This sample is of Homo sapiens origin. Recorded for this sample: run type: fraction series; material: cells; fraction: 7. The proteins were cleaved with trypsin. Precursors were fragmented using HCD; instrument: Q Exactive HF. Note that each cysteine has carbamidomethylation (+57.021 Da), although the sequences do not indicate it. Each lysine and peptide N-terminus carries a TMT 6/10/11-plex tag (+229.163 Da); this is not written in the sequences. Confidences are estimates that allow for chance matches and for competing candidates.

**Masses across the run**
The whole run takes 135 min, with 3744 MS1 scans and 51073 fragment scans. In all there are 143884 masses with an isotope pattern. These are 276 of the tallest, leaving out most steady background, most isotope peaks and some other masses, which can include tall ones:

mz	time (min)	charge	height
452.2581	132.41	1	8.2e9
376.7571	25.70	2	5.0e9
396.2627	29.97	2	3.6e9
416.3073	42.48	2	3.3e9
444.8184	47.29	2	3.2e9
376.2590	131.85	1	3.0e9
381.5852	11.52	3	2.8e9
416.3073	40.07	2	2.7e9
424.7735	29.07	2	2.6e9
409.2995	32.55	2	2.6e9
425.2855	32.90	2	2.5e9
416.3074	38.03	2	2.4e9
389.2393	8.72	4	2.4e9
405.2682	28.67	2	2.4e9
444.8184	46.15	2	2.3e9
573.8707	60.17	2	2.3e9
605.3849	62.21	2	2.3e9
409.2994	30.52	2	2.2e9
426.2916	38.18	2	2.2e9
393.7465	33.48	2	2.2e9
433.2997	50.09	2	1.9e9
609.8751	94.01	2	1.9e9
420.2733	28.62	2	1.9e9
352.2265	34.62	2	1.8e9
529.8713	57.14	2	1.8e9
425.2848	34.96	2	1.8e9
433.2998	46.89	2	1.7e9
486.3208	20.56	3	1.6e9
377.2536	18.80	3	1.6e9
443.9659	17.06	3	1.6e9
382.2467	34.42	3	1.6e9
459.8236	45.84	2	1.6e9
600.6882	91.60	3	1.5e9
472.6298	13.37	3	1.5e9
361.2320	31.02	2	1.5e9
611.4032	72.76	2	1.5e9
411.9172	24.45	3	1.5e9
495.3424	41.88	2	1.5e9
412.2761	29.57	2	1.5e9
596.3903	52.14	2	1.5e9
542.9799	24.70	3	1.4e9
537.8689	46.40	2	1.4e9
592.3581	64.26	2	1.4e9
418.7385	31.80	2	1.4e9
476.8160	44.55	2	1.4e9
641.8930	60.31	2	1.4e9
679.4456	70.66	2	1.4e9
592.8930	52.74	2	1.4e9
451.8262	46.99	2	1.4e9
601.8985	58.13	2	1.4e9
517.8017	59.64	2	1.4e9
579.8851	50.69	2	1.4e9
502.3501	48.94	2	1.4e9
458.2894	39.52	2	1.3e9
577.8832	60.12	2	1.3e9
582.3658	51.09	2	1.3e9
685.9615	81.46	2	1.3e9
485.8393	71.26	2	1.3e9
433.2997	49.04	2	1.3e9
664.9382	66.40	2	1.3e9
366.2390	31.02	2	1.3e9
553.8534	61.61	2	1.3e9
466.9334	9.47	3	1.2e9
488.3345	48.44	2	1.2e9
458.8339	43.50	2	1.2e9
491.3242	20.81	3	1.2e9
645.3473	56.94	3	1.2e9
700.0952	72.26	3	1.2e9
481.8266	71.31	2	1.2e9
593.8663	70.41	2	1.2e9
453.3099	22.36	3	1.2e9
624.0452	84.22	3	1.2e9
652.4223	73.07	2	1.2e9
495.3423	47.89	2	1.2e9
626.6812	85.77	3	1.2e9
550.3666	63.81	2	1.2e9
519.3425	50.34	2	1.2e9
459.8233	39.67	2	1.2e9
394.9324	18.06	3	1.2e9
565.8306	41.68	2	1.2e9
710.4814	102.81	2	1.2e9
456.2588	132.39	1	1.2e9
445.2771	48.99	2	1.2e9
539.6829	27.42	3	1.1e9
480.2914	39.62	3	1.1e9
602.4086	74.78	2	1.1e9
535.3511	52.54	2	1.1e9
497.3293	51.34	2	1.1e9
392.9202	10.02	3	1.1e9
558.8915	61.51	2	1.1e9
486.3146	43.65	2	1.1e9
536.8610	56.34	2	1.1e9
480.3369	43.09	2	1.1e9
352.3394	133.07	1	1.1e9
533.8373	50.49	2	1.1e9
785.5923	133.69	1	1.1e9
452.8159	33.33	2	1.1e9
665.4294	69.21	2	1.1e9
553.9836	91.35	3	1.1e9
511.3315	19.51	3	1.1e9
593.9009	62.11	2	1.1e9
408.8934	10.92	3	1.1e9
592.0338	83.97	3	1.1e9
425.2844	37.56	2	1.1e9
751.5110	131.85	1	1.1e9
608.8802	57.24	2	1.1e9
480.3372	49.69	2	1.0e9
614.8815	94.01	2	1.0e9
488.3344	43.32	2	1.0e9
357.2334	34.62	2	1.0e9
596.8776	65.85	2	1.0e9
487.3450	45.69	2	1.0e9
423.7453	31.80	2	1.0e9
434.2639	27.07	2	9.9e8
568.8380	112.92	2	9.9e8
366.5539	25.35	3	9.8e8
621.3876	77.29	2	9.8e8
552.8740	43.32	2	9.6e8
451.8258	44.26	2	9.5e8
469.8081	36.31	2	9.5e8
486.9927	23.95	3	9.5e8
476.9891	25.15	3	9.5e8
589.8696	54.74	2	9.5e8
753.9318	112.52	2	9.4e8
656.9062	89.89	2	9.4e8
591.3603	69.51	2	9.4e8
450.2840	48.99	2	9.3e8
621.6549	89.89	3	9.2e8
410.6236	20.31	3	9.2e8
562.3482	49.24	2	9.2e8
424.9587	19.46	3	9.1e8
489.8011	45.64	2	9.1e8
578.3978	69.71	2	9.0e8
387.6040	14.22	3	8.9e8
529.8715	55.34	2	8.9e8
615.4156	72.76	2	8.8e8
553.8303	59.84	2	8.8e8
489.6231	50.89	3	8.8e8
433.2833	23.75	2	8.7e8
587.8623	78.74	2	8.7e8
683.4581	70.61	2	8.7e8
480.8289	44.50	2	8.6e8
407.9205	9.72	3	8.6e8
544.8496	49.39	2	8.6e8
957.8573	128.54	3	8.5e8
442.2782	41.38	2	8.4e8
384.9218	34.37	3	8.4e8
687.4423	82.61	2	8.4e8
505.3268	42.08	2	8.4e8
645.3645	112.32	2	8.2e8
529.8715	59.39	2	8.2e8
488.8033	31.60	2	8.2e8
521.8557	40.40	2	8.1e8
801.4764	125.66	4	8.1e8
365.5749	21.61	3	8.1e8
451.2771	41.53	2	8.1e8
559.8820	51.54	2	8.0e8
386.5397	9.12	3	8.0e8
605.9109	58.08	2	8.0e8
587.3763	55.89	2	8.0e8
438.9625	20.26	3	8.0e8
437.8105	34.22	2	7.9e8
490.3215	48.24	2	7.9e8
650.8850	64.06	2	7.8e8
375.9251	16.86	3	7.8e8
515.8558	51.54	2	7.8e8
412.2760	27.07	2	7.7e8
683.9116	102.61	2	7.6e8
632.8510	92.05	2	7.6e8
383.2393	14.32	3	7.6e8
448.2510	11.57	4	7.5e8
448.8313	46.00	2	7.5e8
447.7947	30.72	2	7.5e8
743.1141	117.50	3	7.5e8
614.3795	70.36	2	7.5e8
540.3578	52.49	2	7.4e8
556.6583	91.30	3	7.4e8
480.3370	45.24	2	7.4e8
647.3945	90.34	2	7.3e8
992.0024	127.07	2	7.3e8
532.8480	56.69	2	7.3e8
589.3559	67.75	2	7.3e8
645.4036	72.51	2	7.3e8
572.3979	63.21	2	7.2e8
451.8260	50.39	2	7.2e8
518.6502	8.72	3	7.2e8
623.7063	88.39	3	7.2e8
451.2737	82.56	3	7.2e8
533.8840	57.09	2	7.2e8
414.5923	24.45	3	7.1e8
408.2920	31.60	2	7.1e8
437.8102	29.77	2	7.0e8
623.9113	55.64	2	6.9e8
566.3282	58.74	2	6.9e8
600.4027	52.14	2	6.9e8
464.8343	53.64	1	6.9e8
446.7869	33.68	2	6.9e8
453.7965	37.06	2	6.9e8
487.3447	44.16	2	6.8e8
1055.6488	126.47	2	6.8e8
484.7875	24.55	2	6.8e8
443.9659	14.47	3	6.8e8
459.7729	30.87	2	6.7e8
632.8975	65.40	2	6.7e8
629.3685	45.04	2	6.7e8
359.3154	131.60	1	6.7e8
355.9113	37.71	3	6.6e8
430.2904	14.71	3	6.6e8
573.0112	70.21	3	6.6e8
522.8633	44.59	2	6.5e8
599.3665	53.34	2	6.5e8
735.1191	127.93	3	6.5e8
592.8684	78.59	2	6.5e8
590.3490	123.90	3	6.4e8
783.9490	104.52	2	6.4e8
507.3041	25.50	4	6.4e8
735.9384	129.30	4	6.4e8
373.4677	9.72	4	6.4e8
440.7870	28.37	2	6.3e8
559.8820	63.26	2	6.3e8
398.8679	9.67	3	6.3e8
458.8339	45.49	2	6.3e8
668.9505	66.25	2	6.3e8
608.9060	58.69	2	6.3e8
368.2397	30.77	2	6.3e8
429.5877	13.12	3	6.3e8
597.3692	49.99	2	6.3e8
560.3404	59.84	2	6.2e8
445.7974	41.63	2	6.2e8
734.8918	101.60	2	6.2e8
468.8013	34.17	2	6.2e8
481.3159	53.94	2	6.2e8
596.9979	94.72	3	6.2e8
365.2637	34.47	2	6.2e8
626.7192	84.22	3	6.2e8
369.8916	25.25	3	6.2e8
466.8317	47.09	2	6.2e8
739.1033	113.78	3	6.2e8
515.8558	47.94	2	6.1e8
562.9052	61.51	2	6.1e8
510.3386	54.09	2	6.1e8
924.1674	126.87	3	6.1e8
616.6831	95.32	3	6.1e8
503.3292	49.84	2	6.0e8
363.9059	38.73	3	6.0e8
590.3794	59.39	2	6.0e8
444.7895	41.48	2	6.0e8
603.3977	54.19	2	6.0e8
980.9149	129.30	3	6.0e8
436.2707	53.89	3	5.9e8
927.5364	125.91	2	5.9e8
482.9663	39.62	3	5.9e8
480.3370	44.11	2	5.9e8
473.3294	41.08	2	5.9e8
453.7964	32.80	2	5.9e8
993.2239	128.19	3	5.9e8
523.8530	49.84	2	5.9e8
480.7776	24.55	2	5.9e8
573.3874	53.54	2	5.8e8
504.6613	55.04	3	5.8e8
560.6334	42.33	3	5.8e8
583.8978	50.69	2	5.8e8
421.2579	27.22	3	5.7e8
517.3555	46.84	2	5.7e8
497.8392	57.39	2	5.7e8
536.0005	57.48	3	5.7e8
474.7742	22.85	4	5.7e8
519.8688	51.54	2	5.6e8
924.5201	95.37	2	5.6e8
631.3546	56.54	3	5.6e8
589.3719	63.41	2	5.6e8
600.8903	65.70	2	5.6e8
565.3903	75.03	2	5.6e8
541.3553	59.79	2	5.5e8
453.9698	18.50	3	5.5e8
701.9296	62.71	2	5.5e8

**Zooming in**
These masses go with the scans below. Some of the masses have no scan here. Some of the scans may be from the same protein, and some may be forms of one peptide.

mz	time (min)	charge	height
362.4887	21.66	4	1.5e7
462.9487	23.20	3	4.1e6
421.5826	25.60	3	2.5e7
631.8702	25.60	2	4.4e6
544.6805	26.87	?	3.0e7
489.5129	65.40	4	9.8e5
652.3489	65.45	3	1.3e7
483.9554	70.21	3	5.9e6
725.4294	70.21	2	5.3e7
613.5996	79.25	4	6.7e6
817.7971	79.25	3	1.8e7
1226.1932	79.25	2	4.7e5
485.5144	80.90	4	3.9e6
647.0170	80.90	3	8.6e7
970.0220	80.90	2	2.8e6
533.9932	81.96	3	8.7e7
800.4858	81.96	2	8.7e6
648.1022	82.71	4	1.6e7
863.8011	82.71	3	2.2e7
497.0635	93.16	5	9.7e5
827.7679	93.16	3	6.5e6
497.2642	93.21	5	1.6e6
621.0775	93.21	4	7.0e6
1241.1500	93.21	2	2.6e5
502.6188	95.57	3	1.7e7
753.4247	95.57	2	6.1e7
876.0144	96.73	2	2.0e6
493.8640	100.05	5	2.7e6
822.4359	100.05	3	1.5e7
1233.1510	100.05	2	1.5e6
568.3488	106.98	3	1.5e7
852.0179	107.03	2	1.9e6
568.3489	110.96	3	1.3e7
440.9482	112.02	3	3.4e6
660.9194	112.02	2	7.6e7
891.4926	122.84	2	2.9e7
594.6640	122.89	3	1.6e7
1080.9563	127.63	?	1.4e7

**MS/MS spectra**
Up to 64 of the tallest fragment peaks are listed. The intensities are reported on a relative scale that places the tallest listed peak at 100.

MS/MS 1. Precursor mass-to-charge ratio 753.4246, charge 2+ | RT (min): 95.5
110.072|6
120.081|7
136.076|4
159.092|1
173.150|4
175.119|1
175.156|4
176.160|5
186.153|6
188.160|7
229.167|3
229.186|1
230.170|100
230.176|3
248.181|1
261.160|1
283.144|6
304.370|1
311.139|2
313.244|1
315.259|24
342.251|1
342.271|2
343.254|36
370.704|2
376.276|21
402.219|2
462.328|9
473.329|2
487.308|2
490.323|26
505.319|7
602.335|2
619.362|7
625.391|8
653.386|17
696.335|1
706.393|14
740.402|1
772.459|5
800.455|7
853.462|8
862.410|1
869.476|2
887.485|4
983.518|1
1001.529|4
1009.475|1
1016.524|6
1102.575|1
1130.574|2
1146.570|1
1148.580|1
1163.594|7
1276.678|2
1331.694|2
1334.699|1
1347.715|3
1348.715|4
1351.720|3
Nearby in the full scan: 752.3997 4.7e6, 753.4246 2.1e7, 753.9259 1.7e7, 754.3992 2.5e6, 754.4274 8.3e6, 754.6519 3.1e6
What it could be:
- LFYFSNEK, probability 0.99
Source protein: Translocating chain-associated membrane protein 1 (TRAM1, Q15629)
Labelled peaks: 120.081: F immonium; 136.076: Y immonium; 230.170: tag ion; 283.144: int(FY-CO); 311.139: int(FY); 315.259: a1; 343.254: b1; 376.276: y1; 462.328: a2; 487.308: y2-H2O; 490.323: b2; 505.319: y2; 602.335: y3-NH3; 619.362: y3; 625.391: a3; 653.386: b3; 706.393: y4; 772.459: a4; 800.455: b4; 853.462: y5; 869.476: b5-H2O; 887.485: b5; 983.518: b6-H2O; 1001.529: b6; 1016.524: y6; 1102.575: a7; 1130.574: b7; 1146.570: y7-NH3; 1163.594: y7

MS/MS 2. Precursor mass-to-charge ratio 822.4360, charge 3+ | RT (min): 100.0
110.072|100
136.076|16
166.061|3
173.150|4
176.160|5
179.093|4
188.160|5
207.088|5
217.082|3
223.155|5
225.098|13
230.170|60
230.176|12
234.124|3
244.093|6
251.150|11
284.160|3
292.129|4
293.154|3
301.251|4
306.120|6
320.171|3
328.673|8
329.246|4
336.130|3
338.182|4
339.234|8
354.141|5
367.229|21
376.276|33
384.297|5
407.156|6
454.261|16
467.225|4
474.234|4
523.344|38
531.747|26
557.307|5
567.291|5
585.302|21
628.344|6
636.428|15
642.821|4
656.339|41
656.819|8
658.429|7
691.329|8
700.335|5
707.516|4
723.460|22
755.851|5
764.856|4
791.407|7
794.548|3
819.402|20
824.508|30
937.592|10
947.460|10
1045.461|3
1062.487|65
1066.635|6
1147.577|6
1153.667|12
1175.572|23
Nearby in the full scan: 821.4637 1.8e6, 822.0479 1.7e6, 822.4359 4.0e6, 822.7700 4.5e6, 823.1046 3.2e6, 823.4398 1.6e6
What it could be:
- HSMAYQDLHSEITSLFK, probability 0.99
Source protein: Mucin-13 (MUC13, Q9H3R2)
Labelled peaks: 110.072: H immonium; 136.076: Y immonium; 207.088: int(HS-H2O); 217.082: int(SE); 223.155: int(LH-CO); 225.098: int(HS); 230.170: tag ion; 244.093: int(QD); 251.150: int(LH); 292.129: int(YQ); 293.154: b3²⁺; 320.171: int(LHS-H2O); 328.673: b4²⁺; 336.130: int(HSE-H2O); 338.182: int(LHS); 339.234: a1; 354.141: int(HSE); 367.229: b1; 376.276: y1; 407.156: int(YQD); 454.261: b2; 467.225: int(LHSE); 474.234: b6²⁺; 523.344: y2; 531.747: b7²⁺; 557.307: a3; 567.291: b3-H2O; 585.302: b3; 628.344: a4; 636.428: y3; 656.339: b4; 656.819: b9²⁺; 691.329: b10-H2O²⁺; 700.335: b10²⁺; 723.460: y4; 755.851: b11-H2O²⁺; 764.856: b11²⁺; 791.407: a5; 819.402: b5; 824.508: y5; 937.592: y6; 947.460: b6; 1045.461: b7-NH3; 1062.487: b7; 1066.635: y7; 1147.577: a8; 1153.667: y8; 1175.572: b8

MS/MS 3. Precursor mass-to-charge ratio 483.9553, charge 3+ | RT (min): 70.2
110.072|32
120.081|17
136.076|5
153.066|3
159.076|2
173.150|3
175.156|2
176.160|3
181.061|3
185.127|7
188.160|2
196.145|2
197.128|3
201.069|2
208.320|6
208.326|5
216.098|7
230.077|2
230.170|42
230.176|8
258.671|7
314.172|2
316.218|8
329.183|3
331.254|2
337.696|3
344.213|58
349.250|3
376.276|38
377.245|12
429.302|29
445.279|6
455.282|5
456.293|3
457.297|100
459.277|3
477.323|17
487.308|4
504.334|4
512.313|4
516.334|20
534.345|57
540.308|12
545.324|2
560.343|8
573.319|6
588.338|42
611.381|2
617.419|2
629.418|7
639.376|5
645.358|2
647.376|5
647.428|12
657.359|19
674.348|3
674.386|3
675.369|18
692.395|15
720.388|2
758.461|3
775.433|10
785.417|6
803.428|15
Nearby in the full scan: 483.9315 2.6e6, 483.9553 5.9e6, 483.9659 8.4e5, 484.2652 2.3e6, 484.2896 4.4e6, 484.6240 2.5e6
What it could be:
- NLMSQLGTK, probability 0.99
Source protein: Syntaxin-12 (STX12, Q86Y82)
Labelled peaks: 159.076: int(GT); 216.098: int(SQ); 230.170: tag ion; 258.671: y3-H2O²⁺; 316.218: a1; 329.183: int(SQL); 344.213: b1; 376.276: y1; 429.302: a2; 457.297: b2; 477.323: y2; 516.334: y3-H2O; 534.345: y3; 560.343: a3; 588.338: b3; 629.418: y4-H2O; 647.376: a4; 647.428: y4; 657.359: b4-H2O; 675.369: b4; 758.461: y5-NH3; 775.433: a5; 785.417: b5-H2O; 803.428: b5

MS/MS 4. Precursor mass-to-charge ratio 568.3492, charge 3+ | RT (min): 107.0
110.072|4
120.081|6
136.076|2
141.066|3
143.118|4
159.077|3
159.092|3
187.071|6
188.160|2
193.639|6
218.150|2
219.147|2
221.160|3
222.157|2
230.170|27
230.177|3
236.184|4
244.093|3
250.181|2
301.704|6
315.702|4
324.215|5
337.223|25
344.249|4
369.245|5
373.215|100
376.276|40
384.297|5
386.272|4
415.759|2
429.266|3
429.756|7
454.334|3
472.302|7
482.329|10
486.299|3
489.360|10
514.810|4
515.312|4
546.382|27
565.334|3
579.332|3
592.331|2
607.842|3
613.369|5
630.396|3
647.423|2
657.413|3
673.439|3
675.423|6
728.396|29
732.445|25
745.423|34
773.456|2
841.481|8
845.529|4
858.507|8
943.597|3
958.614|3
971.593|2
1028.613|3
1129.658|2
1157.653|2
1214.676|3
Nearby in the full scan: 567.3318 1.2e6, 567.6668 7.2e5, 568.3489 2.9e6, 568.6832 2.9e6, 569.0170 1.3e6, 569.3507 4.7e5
What it could be:
- RLMDLLGEGLK, probability 0.99
Source protein: Arginine--tRNA ligase, cytoplasmic (RARS1, P54136)
Labelled peaks: 159.077: int(GE-CO); 187.071: int(GE); 193.639: b1²⁺; 230.170: tag ion; 244.093: int(GEG); 250.181: b2²⁺; 315.702: b3²⁺; 373.215: b4²⁺; 376.276: y1; 386.272: b1; 429.756: b5²⁺; 482.329: b2-NH3; 486.299: b6²⁺; 489.360: y2; 514.810: b7²⁺; 515.312: b7²⁺ isotope; 546.382: y3; 579.332: b8²⁺; 607.842: b9²⁺; 613.369: b3-NH3; 630.396: b3; 657.413: y4-H2O; 675.423: y4; 728.396: b4-NH3; 732.445: y5; 745.423: b4; 841.481: b5-NH3; 845.529: y6; 858.507: b5; 943.597: a6; 958.614: y7; 971.593: b6; 1028.613: b7; 1129.658: a8; 1157.653: b8; 1214.676: b9

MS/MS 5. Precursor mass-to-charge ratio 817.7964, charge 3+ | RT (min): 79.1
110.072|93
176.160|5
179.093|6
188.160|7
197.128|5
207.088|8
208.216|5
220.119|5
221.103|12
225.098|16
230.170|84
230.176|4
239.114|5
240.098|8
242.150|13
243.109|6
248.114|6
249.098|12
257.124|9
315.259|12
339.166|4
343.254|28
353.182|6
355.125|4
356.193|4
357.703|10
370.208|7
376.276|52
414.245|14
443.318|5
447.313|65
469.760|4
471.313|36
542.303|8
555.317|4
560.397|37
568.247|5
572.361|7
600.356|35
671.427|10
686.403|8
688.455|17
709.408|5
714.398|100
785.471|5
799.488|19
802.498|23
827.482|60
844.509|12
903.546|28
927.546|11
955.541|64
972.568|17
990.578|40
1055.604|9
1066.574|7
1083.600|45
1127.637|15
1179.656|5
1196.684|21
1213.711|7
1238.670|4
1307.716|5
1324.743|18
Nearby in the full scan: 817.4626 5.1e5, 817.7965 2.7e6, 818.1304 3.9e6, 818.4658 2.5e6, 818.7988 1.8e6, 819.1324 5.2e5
What it could be:
- LQENLQQLQHSTNQLAK, probability 0.99
Source protein: Syntaxin-12 (STX12, Q86Y82)
Labelled peaks: 110.072: H immonium; 207.088: int(HS-H2O); 225.098: int(HS); 230.170: tag ion; 242.150: int(LQ); 243.109: int(NQ); 257.124: int(QQ); 315.259: a1; 343.254: b1; 356.193: int(NLQ); 370.208: int(LQQ); 376.276: y1; 443.318: a2; 447.313: y2; 471.313: b2; 555.317: y8-H2O²⁺; 560.397: y3; 572.361: a3; 600.356: b3; 671.427: y4-NH3; 686.403: a4; 688.455: y4; 714.398: b4; 785.471: y5-NH3; 799.488: a5; 802.498: y5; 827.482: b5; 903.546: y6; 927.546: a6; 955.541: b6; 972.568: y7-H2O; 990.578: y7; 1055.604: a7; 1066.574: b7-NH3; 1083.600: b7; 1127.637: y8; 1179.656: b8-NH3; 1196.684: b8; 1238.670: y9-NH3; 1307.716: b9-NH3; 1324.743: b9

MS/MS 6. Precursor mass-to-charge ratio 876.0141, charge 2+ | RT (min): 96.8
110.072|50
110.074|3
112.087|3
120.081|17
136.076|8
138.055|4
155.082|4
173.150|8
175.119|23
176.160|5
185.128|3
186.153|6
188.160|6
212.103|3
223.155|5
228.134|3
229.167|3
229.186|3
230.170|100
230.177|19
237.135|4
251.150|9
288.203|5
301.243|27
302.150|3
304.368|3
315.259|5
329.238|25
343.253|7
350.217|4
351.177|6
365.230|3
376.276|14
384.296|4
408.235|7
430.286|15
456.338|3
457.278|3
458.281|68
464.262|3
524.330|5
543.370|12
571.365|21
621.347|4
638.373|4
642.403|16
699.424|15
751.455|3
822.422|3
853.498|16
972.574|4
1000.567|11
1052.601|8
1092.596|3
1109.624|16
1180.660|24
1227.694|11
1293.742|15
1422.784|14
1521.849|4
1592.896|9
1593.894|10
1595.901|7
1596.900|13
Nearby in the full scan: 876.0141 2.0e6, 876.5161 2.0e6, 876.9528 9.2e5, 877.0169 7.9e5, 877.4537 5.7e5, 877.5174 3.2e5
What it could be:
- VEIAGPGFINVHLR, probability 0.99
Source protein: Arginine--tRNA ligase, cytoplasmic (RARS1, P54136)
Labelled peaks: 110.072: H immonium; 112.087: R-NH3 immonium; 120.081: F immonium; 155.082: int(GP); 175.119: y1; 185.128: int(IA); 212.103: int(GPG); 223.155: int(HL-CO); 228.134: int(IN); 230.170: tag ion; 237.135: int(VH); 251.150: int(HL); 288.203: y2; 301.243: a1; 302.150: int(PGF); 329.238: b1; 350.217: int(VHL); 351.177: int(NVH); 408.235: y3-NH3; 430.286: a2; 458.281: b2; 464.262: int(INVH); 524.330: y4; 543.370: a3; 571.365: b3; 621.347: y5-NH3; 638.373: y5; 642.403: b4; 699.424: b5; 751.455: y6; 853.498: b7; 972.574: a8; 1000.567: b8; 1052.601: y9; 1092.596: y10-NH3; 1109.624: y10; 1180.660: y11; 1227.694: b10; 1293.742: y12; 1422.784: y13

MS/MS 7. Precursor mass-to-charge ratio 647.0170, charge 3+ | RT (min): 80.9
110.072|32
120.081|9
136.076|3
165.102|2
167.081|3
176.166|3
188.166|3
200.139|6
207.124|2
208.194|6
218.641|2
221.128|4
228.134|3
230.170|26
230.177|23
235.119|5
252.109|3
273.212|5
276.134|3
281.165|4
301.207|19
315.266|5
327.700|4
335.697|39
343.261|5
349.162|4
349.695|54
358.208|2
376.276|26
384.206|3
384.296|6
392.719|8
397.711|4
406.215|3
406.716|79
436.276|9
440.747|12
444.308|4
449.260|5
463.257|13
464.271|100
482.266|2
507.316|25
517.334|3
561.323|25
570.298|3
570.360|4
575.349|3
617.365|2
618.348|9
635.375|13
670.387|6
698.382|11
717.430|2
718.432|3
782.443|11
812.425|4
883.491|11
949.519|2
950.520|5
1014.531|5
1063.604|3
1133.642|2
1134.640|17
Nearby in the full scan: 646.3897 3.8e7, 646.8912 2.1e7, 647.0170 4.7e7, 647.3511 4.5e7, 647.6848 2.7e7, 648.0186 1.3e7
What it could be:
- AYPHNLMTFQMK, probability 0.99
Source protein: Translocating chain-associated membrane protein 1 (TRAM1, Q15629)
Labelled peaks: 110.072: H immonium; 120.081: F immonium; 136.076: Y immonium; 200.139: int(NL-CO); 207.124: int(PH-CO); 228.134: int(NL); 230.170: tag ion; 235.119: int(PH); 252.109: int(HN); 273.212: a1; 276.134: int(FQ); 301.207: b1; 349.162: int(PHN); 349.695: b4²⁺; 376.276: y1; 397.711: b5-H2O²⁺; 406.716: b5²⁺; 436.276: a2; 463.257: b6²⁺; 464.271: b2; 507.316: y2; 561.323: b3; 570.298: b8-H2O²⁺; 617.365: y3-H2O; 618.348: y3-NH3; 635.375: y3; 670.387: a4; 698.382: b4; 782.443: y4; 812.425: b5; 883.491: y5; 1014.531: y6

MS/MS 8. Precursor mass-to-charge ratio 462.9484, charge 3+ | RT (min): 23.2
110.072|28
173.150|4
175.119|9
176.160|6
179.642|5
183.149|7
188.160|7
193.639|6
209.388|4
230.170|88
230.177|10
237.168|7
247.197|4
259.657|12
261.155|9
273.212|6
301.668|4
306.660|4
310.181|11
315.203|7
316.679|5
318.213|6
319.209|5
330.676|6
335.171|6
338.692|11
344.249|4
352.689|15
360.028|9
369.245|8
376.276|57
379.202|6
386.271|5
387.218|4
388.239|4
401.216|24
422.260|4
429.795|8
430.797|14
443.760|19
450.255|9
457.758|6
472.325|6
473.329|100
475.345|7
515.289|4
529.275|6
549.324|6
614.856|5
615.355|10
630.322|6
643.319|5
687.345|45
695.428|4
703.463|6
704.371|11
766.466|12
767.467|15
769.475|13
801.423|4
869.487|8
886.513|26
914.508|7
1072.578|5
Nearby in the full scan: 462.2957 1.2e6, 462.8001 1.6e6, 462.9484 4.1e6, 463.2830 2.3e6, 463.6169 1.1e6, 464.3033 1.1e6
What it could be:
- RCTGPLPK, probability 0.99
Source protein: Sorting nexin-9 (SNX9, Q9Y5X1)
Labelled peaks: 193.639: b1²⁺; 230.170: tag ion; 237.168: y2²⁺; 352.689: b4²⁺; 376.276: y1; 386.271: b1; 401.216: b5²⁺; 457.758: b6²⁺; 473.329: y2; 529.275: b2-NH3; 630.322: b3-NH3; 687.345: b4-NH3; 704.371: b4; 801.423: b5; 886.513: a6; 914.508: b6

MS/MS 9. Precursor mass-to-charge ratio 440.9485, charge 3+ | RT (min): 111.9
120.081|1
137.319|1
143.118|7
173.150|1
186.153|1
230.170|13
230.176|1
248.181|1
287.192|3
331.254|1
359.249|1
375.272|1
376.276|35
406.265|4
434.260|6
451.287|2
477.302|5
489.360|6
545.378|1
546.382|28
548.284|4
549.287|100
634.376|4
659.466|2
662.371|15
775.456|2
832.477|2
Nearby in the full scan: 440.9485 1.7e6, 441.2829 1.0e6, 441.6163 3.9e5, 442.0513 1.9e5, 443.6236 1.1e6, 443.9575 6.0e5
What it could be:
- GFDILGIK, probability 0.99
Source protein: Arginine--tRNA ligase, cytoplasmic (RARS1, P54136)
Labelled peaks: 120.081: F immonium; 230.170: tag ion; 287.192: b1; 359.249: y1-NH3; 376.276: y1; 406.265: a2; 434.260: b2; 489.360: y2; 546.382: y3; 549.287: b3; 634.376: a4; 659.466: y4; 662.371: b4; 775.456: b5; 832.477: b6

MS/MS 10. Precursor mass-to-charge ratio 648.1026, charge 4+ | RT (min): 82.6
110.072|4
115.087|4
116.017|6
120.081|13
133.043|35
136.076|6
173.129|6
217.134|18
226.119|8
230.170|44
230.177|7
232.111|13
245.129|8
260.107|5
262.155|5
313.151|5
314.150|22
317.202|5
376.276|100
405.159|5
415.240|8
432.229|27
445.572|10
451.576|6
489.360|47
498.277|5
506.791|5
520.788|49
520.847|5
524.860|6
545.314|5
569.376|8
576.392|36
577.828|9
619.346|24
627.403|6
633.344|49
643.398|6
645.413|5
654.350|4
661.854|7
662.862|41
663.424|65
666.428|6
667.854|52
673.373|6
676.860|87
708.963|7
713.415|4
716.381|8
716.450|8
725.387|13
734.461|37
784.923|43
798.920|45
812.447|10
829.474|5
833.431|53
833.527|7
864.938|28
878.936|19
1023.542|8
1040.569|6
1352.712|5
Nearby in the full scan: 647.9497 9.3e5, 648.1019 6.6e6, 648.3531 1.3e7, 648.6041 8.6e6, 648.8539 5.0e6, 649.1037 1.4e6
What it could be:
- SDLQRPNPQSPFCVASSLK, probability 0.99
Source protein: Mucin-13 (MUC13, Q9H3R2)
Labelled peaks: 120.081: F immonium; 133.043: C(cam) immonium; 217.134: int(PF-CO); 226.119: int(PQ); 230.170: tag ion; 232.111: int(CV-CO); 245.129: int(PF); 260.107: int(CV); 313.151: int(PQS); 317.202: b1; 376.276: y1; 405.159: int(PFC); 415.240: b5²⁺; 432.229: b2; 489.360: y2; 520.788: b7²⁺; 545.314: b3; 576.392: y3; 619.346: y9²⁺; 633.344: b9²⁺; 645.413: y4-H2O; 654.350: y10-NH3²⁺; 662.862: y10²⁺; 663.424: y4; 667.854: b10-H2O²⁺; 673.373: b4; 676.860: b10²⁺; 716.381: b11-H2O²⁺; 716.450: y5-H2O; 725.387: b11²⁺; 734.461: y5; 798.920: b12²⁺; 812.447: b5-NH3; 829.474: b5; 833.527: y6; 878.936: b13²⁺; 1023.542: b7-NH3; 1040.569: b7; 1352.712: b10

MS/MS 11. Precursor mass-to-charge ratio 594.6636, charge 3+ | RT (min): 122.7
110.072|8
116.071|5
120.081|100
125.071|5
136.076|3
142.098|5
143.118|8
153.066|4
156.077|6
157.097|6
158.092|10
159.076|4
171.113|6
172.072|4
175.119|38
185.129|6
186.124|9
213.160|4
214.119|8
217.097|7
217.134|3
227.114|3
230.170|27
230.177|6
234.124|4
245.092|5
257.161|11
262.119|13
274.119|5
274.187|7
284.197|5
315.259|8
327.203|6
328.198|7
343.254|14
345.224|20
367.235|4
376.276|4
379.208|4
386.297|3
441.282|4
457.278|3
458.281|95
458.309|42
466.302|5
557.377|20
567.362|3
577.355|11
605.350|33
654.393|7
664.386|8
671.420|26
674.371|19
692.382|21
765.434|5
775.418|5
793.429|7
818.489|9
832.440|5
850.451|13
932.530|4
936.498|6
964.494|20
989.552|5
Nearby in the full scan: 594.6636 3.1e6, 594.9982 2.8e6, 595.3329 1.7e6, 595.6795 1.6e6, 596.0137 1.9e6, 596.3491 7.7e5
What it could be:
- LDFSTGNFNVLAVR, probability 0.99
Source protein: Translocating chain-associated membrane protein 1 (TRAM1, Q15629)
Labelled peaks: 120.081: F immonium; 143.118: int(AV-CO); 158.092: y1-NH3; 159.076: int(TG); 171.113: int(AV); 172.072: int(GN); 175.119: y1; 185.129: int(LA); 186.124: int(NV-CO); 213.160: int(VL); 214.119: int(NV); 230.170: tag ion; 234.124: int(NF-CO); 257.161: y2-NH3; 262.119: int(NF); 274.187: y2; 284.197: int(VLA); 315.259: a1; 327.203: int(NVL); 328.198: y3-NH3; 343.254: b1; 345.224: y3; 441.282: y4-NH3; 458.281: b2; 458.309: y4; 557.377: y5; 577.355: a3; 605.350: b3; 654.393: y6-NH3; 664.386: a4; 671.420: y6; 674.371: b4-H2O; 692.382: b4; 765.434: a5; 775.418: b5-H2O; 793.429: b5; 818.489: y7; 832.440: b6-H2O; 850.451: b6; 932.530: y8; 936.498: a7; 964.494: b7; 989.552: y9

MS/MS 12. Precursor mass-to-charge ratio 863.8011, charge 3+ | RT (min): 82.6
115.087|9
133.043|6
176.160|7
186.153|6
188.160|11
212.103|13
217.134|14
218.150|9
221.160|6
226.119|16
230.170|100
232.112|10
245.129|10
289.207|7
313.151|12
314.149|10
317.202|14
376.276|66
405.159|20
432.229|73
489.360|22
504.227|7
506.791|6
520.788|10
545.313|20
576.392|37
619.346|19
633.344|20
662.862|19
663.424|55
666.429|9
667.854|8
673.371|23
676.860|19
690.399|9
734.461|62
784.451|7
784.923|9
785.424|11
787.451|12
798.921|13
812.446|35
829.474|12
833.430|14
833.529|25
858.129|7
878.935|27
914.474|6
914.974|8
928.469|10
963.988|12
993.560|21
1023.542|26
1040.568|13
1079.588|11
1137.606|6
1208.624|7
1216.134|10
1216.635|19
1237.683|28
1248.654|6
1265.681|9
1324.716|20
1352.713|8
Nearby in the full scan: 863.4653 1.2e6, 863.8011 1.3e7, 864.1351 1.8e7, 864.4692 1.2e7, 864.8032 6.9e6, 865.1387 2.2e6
Same neutral mass as scan 10, in a different charge state and at about the same time. The peaks in common include that scan's y1, y2, y3, y4, y5, y6, y9²⁺ and y10²⁺.
What it could be:
- SDLQRPNPQSPFCVASSLK, probability 0.99
Source protein: Mucin-13 (MUC13, Q9H3R2)
Labelled peaks: 133.043: C(cam) immonium; 212.103: int(PN); 217.134: int(PF-CO); 226.119: int(PQ); 230.170: tag ion; 245.129: int(PF); 289.207: a1; 313.151: int(PQS); 317.202: b1; 376.276: y1; 405.159: int(PFC); 432.229: b2; 489.360: y2; 504.227: int(PFCV); 520.788: b7²⁺; 545.313: b3; 576.392: y3; 619.346: y9²⁺; 633.344: b9²⁺; 662.862: y10²⁺; 663.424: y4; 667.854: b10-H2O²⁺; 673.371: b4; 676.860: b10²⁺; 734.461: y5; 798.921: b12²⁺; 812.446: b5-NH3; 829.474: b5; 833.529: y6; 858.129: precursor-NH3³⁺; 878.935: b13²⁺; 928.469: b14²⁺; 963.988: b15²⁺; 993.560: y7; 1023.542: b7-NH3; 1040.568: b7; 1079.588: y17²⁺; 1237.683: y9; 1248.654: b9-NH3; 1265.681: b9; 1324.716: y10; 1352.713: b10

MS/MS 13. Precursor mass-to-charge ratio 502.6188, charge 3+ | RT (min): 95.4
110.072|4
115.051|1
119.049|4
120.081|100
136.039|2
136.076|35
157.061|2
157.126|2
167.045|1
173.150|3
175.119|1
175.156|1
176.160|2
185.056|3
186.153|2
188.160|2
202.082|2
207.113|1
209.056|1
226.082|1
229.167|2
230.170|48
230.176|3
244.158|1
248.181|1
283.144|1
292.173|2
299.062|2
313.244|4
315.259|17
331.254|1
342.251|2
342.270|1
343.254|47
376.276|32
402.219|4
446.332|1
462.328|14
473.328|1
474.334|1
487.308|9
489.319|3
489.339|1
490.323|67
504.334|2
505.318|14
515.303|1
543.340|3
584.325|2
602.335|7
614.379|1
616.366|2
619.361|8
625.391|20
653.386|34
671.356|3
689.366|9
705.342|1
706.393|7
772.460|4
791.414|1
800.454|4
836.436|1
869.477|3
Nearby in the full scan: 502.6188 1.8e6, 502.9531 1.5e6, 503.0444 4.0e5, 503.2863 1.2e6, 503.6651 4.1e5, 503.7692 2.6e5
The same neutral mass as scan 1, at another charge and at about the same time. Shared peaks include scan 1's b1, b2, b3, b4, y1, y2, y3 and y4.
What it could be:
- LFYFSNEK, probability 0.99
Source protein: Translocating chain-associated membrane protein 1 (TRAM1, Q15629)
Labelled peaks: 120.081: F immonium; 136.076: Y immonium; 202.082: int(SN); 230.170: tag ion; 244.158: y2-H2O²⁺; 315.259: a1; 343.254: b1; 376.276: y1; 462.328: a2; 487.308: y2-H2O; 490.323: b2; 505.318: y2; 602.335: y3-NH3; 619.361: y3; 625.391: a3; 653.386: b3; 689.366: y4-NH3; 706.393: y4; 772.460: a4; 800.454: b4; 836.436: y5-NH3; 869.477: b5-H2O

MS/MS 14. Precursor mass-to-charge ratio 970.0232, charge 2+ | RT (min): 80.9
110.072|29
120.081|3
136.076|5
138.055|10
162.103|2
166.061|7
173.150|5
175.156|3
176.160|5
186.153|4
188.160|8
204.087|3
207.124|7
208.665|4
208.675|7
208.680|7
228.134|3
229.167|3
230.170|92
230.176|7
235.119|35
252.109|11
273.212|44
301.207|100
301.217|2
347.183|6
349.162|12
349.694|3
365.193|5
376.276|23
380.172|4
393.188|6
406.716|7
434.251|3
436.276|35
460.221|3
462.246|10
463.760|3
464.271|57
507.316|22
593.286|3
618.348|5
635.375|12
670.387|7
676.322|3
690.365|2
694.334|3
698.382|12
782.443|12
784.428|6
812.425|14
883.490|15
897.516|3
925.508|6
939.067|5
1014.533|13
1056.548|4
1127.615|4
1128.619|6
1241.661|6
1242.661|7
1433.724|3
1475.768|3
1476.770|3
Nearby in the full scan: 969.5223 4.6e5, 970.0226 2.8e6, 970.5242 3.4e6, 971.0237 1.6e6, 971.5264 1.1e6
The same neutral mass as scan 7, at another charge and at about the same time. The peaks in common include scan 7's b4, b5, y1, y2, y3, y4, y5 and y6.
What it could be:
- AYPHNLMTFQMK, probability 0.99
Source protein: Translocating chain-associated membrane protein 1 (TRAM1, Q15629)
Labelled peaks: 110.072: H immonium; 120.081: F immonium; 136.076: Y immonium; 207.124: int(PH-CO); 228.134: int(NL); 230.170: tag ion; 235.119: int(PH); 252.109: int(HN); 273.212: a1; 301.207: b1; 349.162: int(PHN); 365.193: int(HNL); 376.276: y1; 436.276: a2; 460.221: int(NLMT); 462.246: int(PHNL); 464.271: b2; 507.316: y2; 593.286: int(PHNLM); 618.348: y3-NH3; 635.375: y3; 670.387: a4; 694.334: int(PHNLMT); 698.382: b4; 782.443: y4; 784.428: a5; 812.425: b5; 883.490: y5; 897.516: a6; 925.508: b6; 1014.533: y6; 1056.548: b7; 1127.615: y7; 1128.619: y7 isotope; 1241.661: y8; 1242.661: y8 isotope; 1475.768: y10; 1476.770: y10 isotope

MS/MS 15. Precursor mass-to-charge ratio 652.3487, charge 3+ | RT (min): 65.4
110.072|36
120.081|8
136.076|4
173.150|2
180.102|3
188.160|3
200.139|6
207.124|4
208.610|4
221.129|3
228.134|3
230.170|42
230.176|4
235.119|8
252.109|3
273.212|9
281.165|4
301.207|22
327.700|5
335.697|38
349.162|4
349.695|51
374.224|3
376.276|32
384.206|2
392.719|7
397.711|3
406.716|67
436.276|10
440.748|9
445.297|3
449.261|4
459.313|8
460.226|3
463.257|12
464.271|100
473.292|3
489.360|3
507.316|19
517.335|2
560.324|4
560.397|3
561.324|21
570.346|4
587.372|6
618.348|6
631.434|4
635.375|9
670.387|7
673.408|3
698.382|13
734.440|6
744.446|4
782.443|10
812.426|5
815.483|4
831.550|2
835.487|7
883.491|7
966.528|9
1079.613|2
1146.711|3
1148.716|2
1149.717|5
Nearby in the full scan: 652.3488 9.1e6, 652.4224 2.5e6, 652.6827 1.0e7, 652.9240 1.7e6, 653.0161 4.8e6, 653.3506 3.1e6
Compared with scan 14, the neutral mass is about 15.99 Da heavier. The peaks in common include that scan's b2, b4, b5, y1, y2, y3, y4 and y5.
What it could be:
- AYPHNLM[+15.9949]TFQMK, probability 0.99
Source protein: Translocating chain-associated membrane protein 1 (TRAM1, Q15629)
Labelled peaks: 110.072: H immonium; 120.081: F immonium; 136.076: Y immonium; 200.139: int(NL-CO); 207.124: int(PH-CO); 228.134: int(NL); 230.170: tag ion; 235.119: int(PH); 252.109: int(HN); 273.212: a1; 301.207: b1; 349.162: int(PHN); 349.695: b4²⁺; 376.276: y1; 397.711: b5-H2O²⁺; 406.716: b5²⁺; 436.276: a2; 463.257: b6²⁺; 464.271: b2; 507.316: y2; 561.324: b3; 618.348: y3-NH3; 635.375: y3; 670.387: a4; 698.382: b4; 782.443: y4; 812.426: b5; 883.491: y5; 966.528: y6-CH4SO; 1079.613: y7-CH4SO
Further peaks fit a co-eluting peptide: SGVSLAALK [z=2] - 374.224: b2; 473.292: b3; 489.360: y2; 560.324: b4; 560.397: y3; 631.434: y4; 673.408: b5; 744.446: b6; 815.483: b7; 831.550: y6

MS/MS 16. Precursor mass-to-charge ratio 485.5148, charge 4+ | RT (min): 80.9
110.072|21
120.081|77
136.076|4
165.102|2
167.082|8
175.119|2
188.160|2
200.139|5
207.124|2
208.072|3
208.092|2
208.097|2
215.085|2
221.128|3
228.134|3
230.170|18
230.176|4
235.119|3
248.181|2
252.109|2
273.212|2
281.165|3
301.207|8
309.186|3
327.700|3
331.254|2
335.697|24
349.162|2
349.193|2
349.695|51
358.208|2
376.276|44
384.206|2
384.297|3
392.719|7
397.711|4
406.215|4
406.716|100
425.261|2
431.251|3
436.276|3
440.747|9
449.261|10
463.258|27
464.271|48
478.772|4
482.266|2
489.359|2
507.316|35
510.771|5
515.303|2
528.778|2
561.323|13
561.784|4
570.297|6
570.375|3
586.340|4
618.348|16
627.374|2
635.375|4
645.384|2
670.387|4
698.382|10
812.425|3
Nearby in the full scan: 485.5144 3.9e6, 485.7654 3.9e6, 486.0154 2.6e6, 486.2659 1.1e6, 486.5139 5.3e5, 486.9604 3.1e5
The same neutral mass as scan 7, in a different charge state and at about the same time. The peaks in common include scan 7's b4, b4²⁺, b5, b5²⁺, b6²⁺, y1, y2 and y3.
What it could be:
- AYPHNLMTFQMK, probability 0.99
Source protein: Translocating chain-associated membrane protein 1 (TRAM1, Q15629)
Labelled peaks: 110.072: H immonium; 120.081: F immonium; 136.076: Y immonium; 200.139: int(NL-CO); 207.124: int(PH-CO); 228.134: int(NL); 230.170: tag ion; 235.119: int(PH); 252.109: int(HN); 273.212: a1; 301.207: b1; 349.162: int(PHN); 349.695: b4²⁺; 376.276: y1; 397.711: b5-H2O²⁺; 406.716: b5²⁺; 436.276: a2; 463.258: b6²⁺; 464.271: b2; 507.316: y2; 528.778: b7²⁺; 561.323: b3; 570.297: b8-H2O²⁺; 618.348: y3-NH3; 635.375: y3; 670.387: a4; 698.382: b4; 812.425: b5

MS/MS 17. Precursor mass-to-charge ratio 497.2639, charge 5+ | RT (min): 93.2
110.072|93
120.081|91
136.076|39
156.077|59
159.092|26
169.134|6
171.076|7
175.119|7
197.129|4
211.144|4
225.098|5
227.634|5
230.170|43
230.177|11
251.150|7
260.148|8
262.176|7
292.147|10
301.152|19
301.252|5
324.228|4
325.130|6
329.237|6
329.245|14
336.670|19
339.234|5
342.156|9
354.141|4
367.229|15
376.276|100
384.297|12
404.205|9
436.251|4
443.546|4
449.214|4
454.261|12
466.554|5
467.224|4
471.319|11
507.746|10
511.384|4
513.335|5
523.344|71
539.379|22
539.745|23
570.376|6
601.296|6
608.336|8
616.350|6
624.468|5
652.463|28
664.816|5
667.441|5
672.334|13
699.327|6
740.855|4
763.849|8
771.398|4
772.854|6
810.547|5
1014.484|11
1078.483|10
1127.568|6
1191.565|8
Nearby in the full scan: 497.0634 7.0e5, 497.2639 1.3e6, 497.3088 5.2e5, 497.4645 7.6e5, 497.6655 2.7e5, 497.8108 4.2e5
What it could be:
- HSM[+15.9949]AYQDLHSEITSLFK selected as M+1, probability 0.99
Source protein: Mucin-13 (MUC13, Q9H3R2)
Labelled peaks: 110.072: H immonium; 120.081: F immonium; 136.076: Y immonium; 225.098: int(HS); 227.634: b2²⁺; 230.170: tag ion; 251.150: int(LH); 262.176: y2²⁺; 292.147: b3-H2O²⁺; 301.152: b3²⁺; 336.670: b4²⁺; 339.234: a1; 354.141: int(HSE); 367.229: b1; 376.276: y1; 436.251: b2-H2O; 443.546: b9³⁺; 454.261: b2; 467.224: int(LHSE); 523.344: y2; 539.745: b7²⁺; 601.296: b3; 608.336: b4-CH4SO; 664.816: b9²⁺; 672.334: b4; 699.327: b10-H2O²⁺; 763.849: b11-H2O²⁺; 771.398: b5-CH4SO; 772.854: b11²⁺; 1014.484: b7-CH4SO; 1078.483: b7; 1127.568: b8-CH4SO; 1191.565: b8

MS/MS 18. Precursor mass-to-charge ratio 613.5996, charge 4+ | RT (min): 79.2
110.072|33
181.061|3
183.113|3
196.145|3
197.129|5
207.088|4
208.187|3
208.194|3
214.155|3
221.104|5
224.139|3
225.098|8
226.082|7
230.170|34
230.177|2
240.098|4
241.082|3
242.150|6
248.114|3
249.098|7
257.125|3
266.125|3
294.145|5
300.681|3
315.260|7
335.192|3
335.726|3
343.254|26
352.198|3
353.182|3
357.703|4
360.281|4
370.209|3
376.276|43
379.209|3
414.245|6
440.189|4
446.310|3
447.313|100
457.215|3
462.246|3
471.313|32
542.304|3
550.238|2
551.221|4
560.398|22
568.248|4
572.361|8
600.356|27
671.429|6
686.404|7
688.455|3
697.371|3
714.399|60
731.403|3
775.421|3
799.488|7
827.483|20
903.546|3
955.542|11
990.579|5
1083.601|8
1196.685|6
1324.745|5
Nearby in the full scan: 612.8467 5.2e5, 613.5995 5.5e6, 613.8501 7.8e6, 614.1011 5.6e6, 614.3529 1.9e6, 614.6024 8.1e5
Same neutral mass as scan 5, in a different charge state and at about the same time. Recurring here: that scan's b8, b9, y1, y2, y3, y4, y6 and y7.
What it could be:
- LQENLQQLQHSTNQLAK, probability 0.99
Source protein: Syntaxin-12 (STX12, Q86Y82)
Labelled peaks: 110.072: H immonium; 207.088: int(HS-H2O); 214.155: int(LQ-CO); 225.098: int(HS); 230.170: tag ion; 242.150: int(LQ); 257.125: int(QQ); 266.125: int(QH); 315.260: a1; 343.254: b1; 370.209: int(LQQ); 376.276: y1; 379.209: int(LQH); 440.189: int(HSTN); 447.313: y2; 471.313: b2; 542.304: y12³⁺; 560.398: y3; 572.361: a3; 600.356: b3; 671.429: y4-NH3; 686.404: a4; 688.455: y4; 697.371: b4-NH3; 714.399: b4; 731.403: b10²⁺; 799.488: a5; 827.483: b5; 903.546: y6; 955.542: b6; 990.579: y7; 1083.601: b7; 1196.685: b8; 1324.745: b9

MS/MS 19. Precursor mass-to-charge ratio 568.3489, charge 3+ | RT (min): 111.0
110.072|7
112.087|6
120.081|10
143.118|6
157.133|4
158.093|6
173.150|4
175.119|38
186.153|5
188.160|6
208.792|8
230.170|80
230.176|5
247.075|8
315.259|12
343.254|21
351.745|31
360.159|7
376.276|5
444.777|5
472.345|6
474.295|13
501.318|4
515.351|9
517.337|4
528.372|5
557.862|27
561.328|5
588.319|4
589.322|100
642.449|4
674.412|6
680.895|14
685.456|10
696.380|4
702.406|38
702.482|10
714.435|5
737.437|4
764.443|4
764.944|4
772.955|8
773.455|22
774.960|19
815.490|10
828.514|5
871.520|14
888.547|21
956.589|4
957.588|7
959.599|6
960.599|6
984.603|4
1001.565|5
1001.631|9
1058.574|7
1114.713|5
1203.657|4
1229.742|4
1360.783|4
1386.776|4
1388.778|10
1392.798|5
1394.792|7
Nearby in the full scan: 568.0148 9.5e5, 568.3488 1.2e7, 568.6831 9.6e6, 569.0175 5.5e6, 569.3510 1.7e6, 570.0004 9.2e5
What it could be:
- LMDLLGEGLKR, probability 0.99
Source protein: Arginine--tRNA ligase, cytoplasmic (RARS1, P54136)
Labelled peaks: 112.087: R-NH3 immonium; 158.093: y1-NH3; 175.119: y1; 230.170: tag ion; 247.075: int(MD); 315.259: a1; 343.254: b1; 351.745: y4²⁺; 360.159: int(MDL); 444.777: y6²⁺; 474.295: b2; 501.318: y7²⁺; 515.351: y2-NH3; 528.372: int(GLK); 557.862: y8²⁺; 561.328: a3; 589.322: b3; 674.412: a4; 680.895: y10²⁺; 685.456: y4-NH3; 702.406: b4; 702.482: y4; 815.490: b5; 871.520: y6-NH3; 888.547: y6; 984.603: y7-NH3; 1001.631: y7; 1058.574: b8; 1114.713: y8; 1229.742: y9; 1360.783: y10

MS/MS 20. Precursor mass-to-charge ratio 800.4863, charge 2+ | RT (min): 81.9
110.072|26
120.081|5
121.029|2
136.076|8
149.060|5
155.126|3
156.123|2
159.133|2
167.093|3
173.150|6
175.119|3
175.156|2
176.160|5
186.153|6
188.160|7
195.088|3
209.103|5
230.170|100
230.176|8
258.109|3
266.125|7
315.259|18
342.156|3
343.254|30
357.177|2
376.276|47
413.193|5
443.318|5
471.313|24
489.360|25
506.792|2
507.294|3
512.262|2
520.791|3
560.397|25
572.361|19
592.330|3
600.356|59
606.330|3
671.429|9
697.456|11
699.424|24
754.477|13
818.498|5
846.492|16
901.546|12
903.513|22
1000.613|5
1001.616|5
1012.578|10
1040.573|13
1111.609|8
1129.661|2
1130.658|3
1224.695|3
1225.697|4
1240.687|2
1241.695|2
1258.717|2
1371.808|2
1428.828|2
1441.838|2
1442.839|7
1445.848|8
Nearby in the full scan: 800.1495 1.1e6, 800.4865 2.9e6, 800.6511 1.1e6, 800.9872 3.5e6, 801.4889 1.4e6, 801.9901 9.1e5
What it could be:
- LQEVFGHAIK, probability 0.99
Source protein: Arginine--tRNA ligase, cytoplasmic (RARS1, P54136)
Labelled peaks: 110.072: H immonium; 120.081: F immonium; 167.093: int(GH-CO); 195.088: int(GH); 209.103: int(HA); 230.170: tag ion; 258.109: int(QE); 266.125: int(GHA); 315.259: a1; 342.156: int(FGH); 343.254: b1; 357.177: int(QEV); 376.276: y1; 413.193: int(FGHA); 443.318: a2; 471.313: b2; 489.360: y2; 520.791: b7²⁺; 560.397: y3; 572.361: a3; 600.356: b3; 671.429: a4; 697.456: y4; 699.424: b4; 754.477: y5; 818.498: a5; 846.492: b5; 901.546: y6; 903.513: b6; 1000.613: y7; 1001.616: y7 isotope; 1012.578: a7; 1040.573: b7; 1111.609: b8; 1129.661: y8; 1130.658: y8 isotope; 1224.695: b9; 1240.687: y9-NH3; 1241.695: y9-NH3 isotope

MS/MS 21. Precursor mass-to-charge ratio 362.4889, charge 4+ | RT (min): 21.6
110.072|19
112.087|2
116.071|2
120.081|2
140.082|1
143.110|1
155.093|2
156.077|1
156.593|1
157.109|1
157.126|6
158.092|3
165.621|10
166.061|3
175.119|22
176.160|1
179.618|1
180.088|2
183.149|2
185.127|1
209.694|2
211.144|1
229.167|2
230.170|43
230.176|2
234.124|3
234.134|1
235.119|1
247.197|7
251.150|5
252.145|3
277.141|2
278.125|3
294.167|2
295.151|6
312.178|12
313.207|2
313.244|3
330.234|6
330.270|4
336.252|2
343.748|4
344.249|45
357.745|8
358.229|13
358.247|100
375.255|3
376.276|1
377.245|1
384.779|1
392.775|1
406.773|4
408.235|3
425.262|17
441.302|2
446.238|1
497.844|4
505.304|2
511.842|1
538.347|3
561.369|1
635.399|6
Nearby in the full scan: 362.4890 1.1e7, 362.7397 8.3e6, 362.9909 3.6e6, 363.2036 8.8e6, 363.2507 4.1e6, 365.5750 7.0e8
What it could be:
- QKPPIIHR, probability 0.99
Source protein: Cyclin-G-associated kinase (GAK, O14976)
Labelled peaks: 110.072: H immonium; 112.087: R-NH3 immonium; 156.593: y2²⁺; 157.109: y1-H2O; 158.092: y1-NH3; 175.119: y1; 183.149: int(PI-CO); 211.144: int(PI); 230.170: tag ion; 251.150: int(IH); 294.167: y2-H2O; 295.151: y2-NH3; 312.178: y2; 330.234: a1; 358.229: b1; 358.247: b2²⁺; 406.773: b3²⁺; 408.235: y3-NH3; 425.262: y3; 511.842: b5²⁺; 538.347: y4; 635.399: y5

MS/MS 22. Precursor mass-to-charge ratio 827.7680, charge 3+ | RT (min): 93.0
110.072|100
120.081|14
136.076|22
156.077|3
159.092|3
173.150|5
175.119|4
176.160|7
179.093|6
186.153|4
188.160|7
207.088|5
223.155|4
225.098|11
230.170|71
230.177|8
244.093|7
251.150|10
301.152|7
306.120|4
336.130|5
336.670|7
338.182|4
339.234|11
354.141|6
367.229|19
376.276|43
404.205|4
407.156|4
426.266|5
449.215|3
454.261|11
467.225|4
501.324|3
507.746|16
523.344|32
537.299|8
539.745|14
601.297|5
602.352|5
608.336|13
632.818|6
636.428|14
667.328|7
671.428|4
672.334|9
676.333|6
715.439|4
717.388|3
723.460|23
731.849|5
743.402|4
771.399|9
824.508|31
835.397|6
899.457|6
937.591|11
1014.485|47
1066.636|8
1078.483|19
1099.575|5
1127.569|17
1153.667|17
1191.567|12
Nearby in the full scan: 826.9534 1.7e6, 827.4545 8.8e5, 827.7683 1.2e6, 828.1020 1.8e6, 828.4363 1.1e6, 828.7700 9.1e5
Against scan 2, the neutral mass is about 16.00 Da heavier. Shared peaks include that scan's y1, y2, y3, y4, y5, y6, y7 and y8. Moved by the same mass, divided by the ion's charge: scan 2's b3 to 601.297, b3²⁺ to 301.152, b4 to 672.334, b4²⁺ to 336.670, b5 to 835.397.
What it could be:
- HSM[+15.9949]AYQDLHSEITSLFK, probability 0.99
Source protein: Mucin-13 (MUC13, Q9H3R2)
Labelled peaks: 110.072: H immonium; 120.081: F immonium; 136.076: Y immonium; 207.088: int(HS-H2O); 223.155: int(LH-CO); 225.098: int(HS); 230.170: tag ion; 244.093: int(QD); 251.150: int(LH); 301.152: b3²⁺; 336.130: int(HSE-H2O); 336.670: b4²⁺; 338.182: int(LHS); 339.234: a1; 354.141: int(HSE); 367.229: b1; 376.276: y1; 407.156: int(YQD); 426.266: a2; 454.261: b2; 467.225: int(LHSE); 523.344: y2; 537.299: b3-CH4SO; 539.745: b7²⁺; 601.297: b3; 608.336: b4-CH4SO; 636.428: y3; 672.334: b4; 723.460: y4; 771.399: b5-CH4SO; 824.508: y5; 835.397: b5; 899.457: b6-CH4SO; 937.591: y6; 1014.485: b7-CH4SO; 1066.636: y7; 1078.483: b7; 1127.569: b8-CH4SO; 1153.667: y8; 1191.567: b8

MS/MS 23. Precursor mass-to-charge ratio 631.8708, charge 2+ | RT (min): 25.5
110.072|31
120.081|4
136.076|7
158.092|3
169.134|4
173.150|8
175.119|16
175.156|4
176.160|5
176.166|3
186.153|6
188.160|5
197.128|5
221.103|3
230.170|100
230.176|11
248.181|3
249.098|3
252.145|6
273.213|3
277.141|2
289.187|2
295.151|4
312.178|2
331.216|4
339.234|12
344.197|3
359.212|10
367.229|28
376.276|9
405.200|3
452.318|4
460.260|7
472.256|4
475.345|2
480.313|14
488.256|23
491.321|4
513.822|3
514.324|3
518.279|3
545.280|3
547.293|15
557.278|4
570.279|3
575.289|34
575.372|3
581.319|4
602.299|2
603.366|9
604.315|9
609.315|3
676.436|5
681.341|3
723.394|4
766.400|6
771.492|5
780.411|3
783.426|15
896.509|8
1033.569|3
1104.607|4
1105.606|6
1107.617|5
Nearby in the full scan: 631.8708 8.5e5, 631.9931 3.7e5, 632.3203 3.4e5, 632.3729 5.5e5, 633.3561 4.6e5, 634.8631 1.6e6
What it could be:
- HLPVFQHR, probability 0.99
Source protein: Deaminated glutathione amidase (NIT1, Q86X76)
Labelled peaks: 110.072: H immonium; 120.081: F immonium; 158.092: y1-NH3; 175.119: y1; 230.170: tag ion; 295.151: y2-NH3; 312.178: y2; 339.234: a1; 344.197: int(PVF); 367.229: b1; 452.318: a2; 472.256: int(PVFQ); 480.313: b2; 570.279: y4-NH3; 609.315: int(PVFQH); 676.436: b4; 766.400: y6-NH3; 783.426: y6; 896.509: y7

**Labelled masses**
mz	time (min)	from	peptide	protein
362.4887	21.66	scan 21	QKPPIIHR	GAK
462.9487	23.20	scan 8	RCTGPLPK	SNX9
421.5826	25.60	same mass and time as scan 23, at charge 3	HLPVFQHR	NIT1
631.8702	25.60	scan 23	HLPVFQHR	NIT1
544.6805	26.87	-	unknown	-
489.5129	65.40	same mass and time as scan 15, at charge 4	AYPHNLM[+15.9949]TFQMK	TRAM1
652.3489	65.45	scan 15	AYPHNLM[+15.9949]TFQMK	TRAM1
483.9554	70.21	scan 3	NLMSQLGTK	STX12
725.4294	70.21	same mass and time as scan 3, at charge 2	NLMSQLGTK	STX12
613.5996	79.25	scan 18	LQENLQQLQHSTNQLAK	STX12
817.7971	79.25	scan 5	LQENLQQLQHSTNQLAK	STX12
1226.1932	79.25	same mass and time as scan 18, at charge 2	LQENLQQLQHSTNQLAK	STX12
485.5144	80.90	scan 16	AYPHNLMTFQMK	TRAM1
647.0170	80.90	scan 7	AYPHNLMTFQMK	TRAM1
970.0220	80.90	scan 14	AYPHNLMTFQMK	TRAM1
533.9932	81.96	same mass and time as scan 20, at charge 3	LQEVFGHAIK	RARS1
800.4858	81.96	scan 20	LQEVFGHAIK	RARS1
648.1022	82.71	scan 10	SDLQRPNPQSPFCVASSLK	MUC13
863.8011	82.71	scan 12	SDLQRPNPQSPFCVASSLK	MUC13
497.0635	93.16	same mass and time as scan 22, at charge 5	HSM[+15.9949]AYQDLHSEITSLFK	MUC13
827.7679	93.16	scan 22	HSM[+15.9949]AYQDLHSEITSLFK	MUC13
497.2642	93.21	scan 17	HSM[+15.9949]AYQDLHSEITSLFK selected as M+1	MUC13
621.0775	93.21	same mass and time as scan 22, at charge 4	HSM[+15.9949]AYQDLHSEITSLFK	MUC13
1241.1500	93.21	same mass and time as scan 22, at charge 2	HSM[+15.9949]AYQDLHSEITSLFK	MUC13
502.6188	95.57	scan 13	LFYFSNEK	TRAM1
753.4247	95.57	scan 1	LFYFSNEK	TRAM1
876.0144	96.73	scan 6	VEIAGPGFINVHLR	RARS1
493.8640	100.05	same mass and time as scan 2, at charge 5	HSMAYQDLHSEITSLFK	MUC13
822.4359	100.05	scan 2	HSMAYQDLHSEITSLFK	MUC13
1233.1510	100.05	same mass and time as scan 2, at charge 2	HSMAYQDLHSEITSLFK	MUC13
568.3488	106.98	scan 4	RLMDLLGEGLK	RARS1
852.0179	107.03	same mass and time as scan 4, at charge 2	RLMDLLGEGLK	RARS1
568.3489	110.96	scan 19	LMDLLGEGLKR	RARS1
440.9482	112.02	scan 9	GFDILGIK	RARS1
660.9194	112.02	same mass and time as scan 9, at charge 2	GFDILGIK	RARS1
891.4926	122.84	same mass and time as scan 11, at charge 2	LDFSTGNFNVLAVR	TRAM1
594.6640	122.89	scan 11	LDFSTGNFNVLAVR	TRAM1
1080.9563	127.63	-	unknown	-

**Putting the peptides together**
- Scans 1, 7, 11, 13, 14, 15 and 16: 3 peptides of Translocating chain-associated membrane protein 1 (TRAM1, Q15629). These scans cover residues 155-166, 238-245 and 284-297 of its 374 residues.
- Scans 2, 10, 12, 17 and 22: 2 peptides of Mucin-13 (MUC13, Q9H3R2). These scans cover residues 234-250 and 348-366 of its 512 residues.
- Scans 3, 5 and 18: 2 peptides of Syntaxin-12 (STX12, Q86Y82). These scans cover residues 45-53 and 59-75 of its 276 residues.
- Scans 4, 6, 9, 19 and 20: 5 peptides of Arginine--tRNA ligase, cytoplasmic (RARS1, P54136). These scans cover residues 80-89, 154-167, 461-472 and 648-655 of its 660 residues.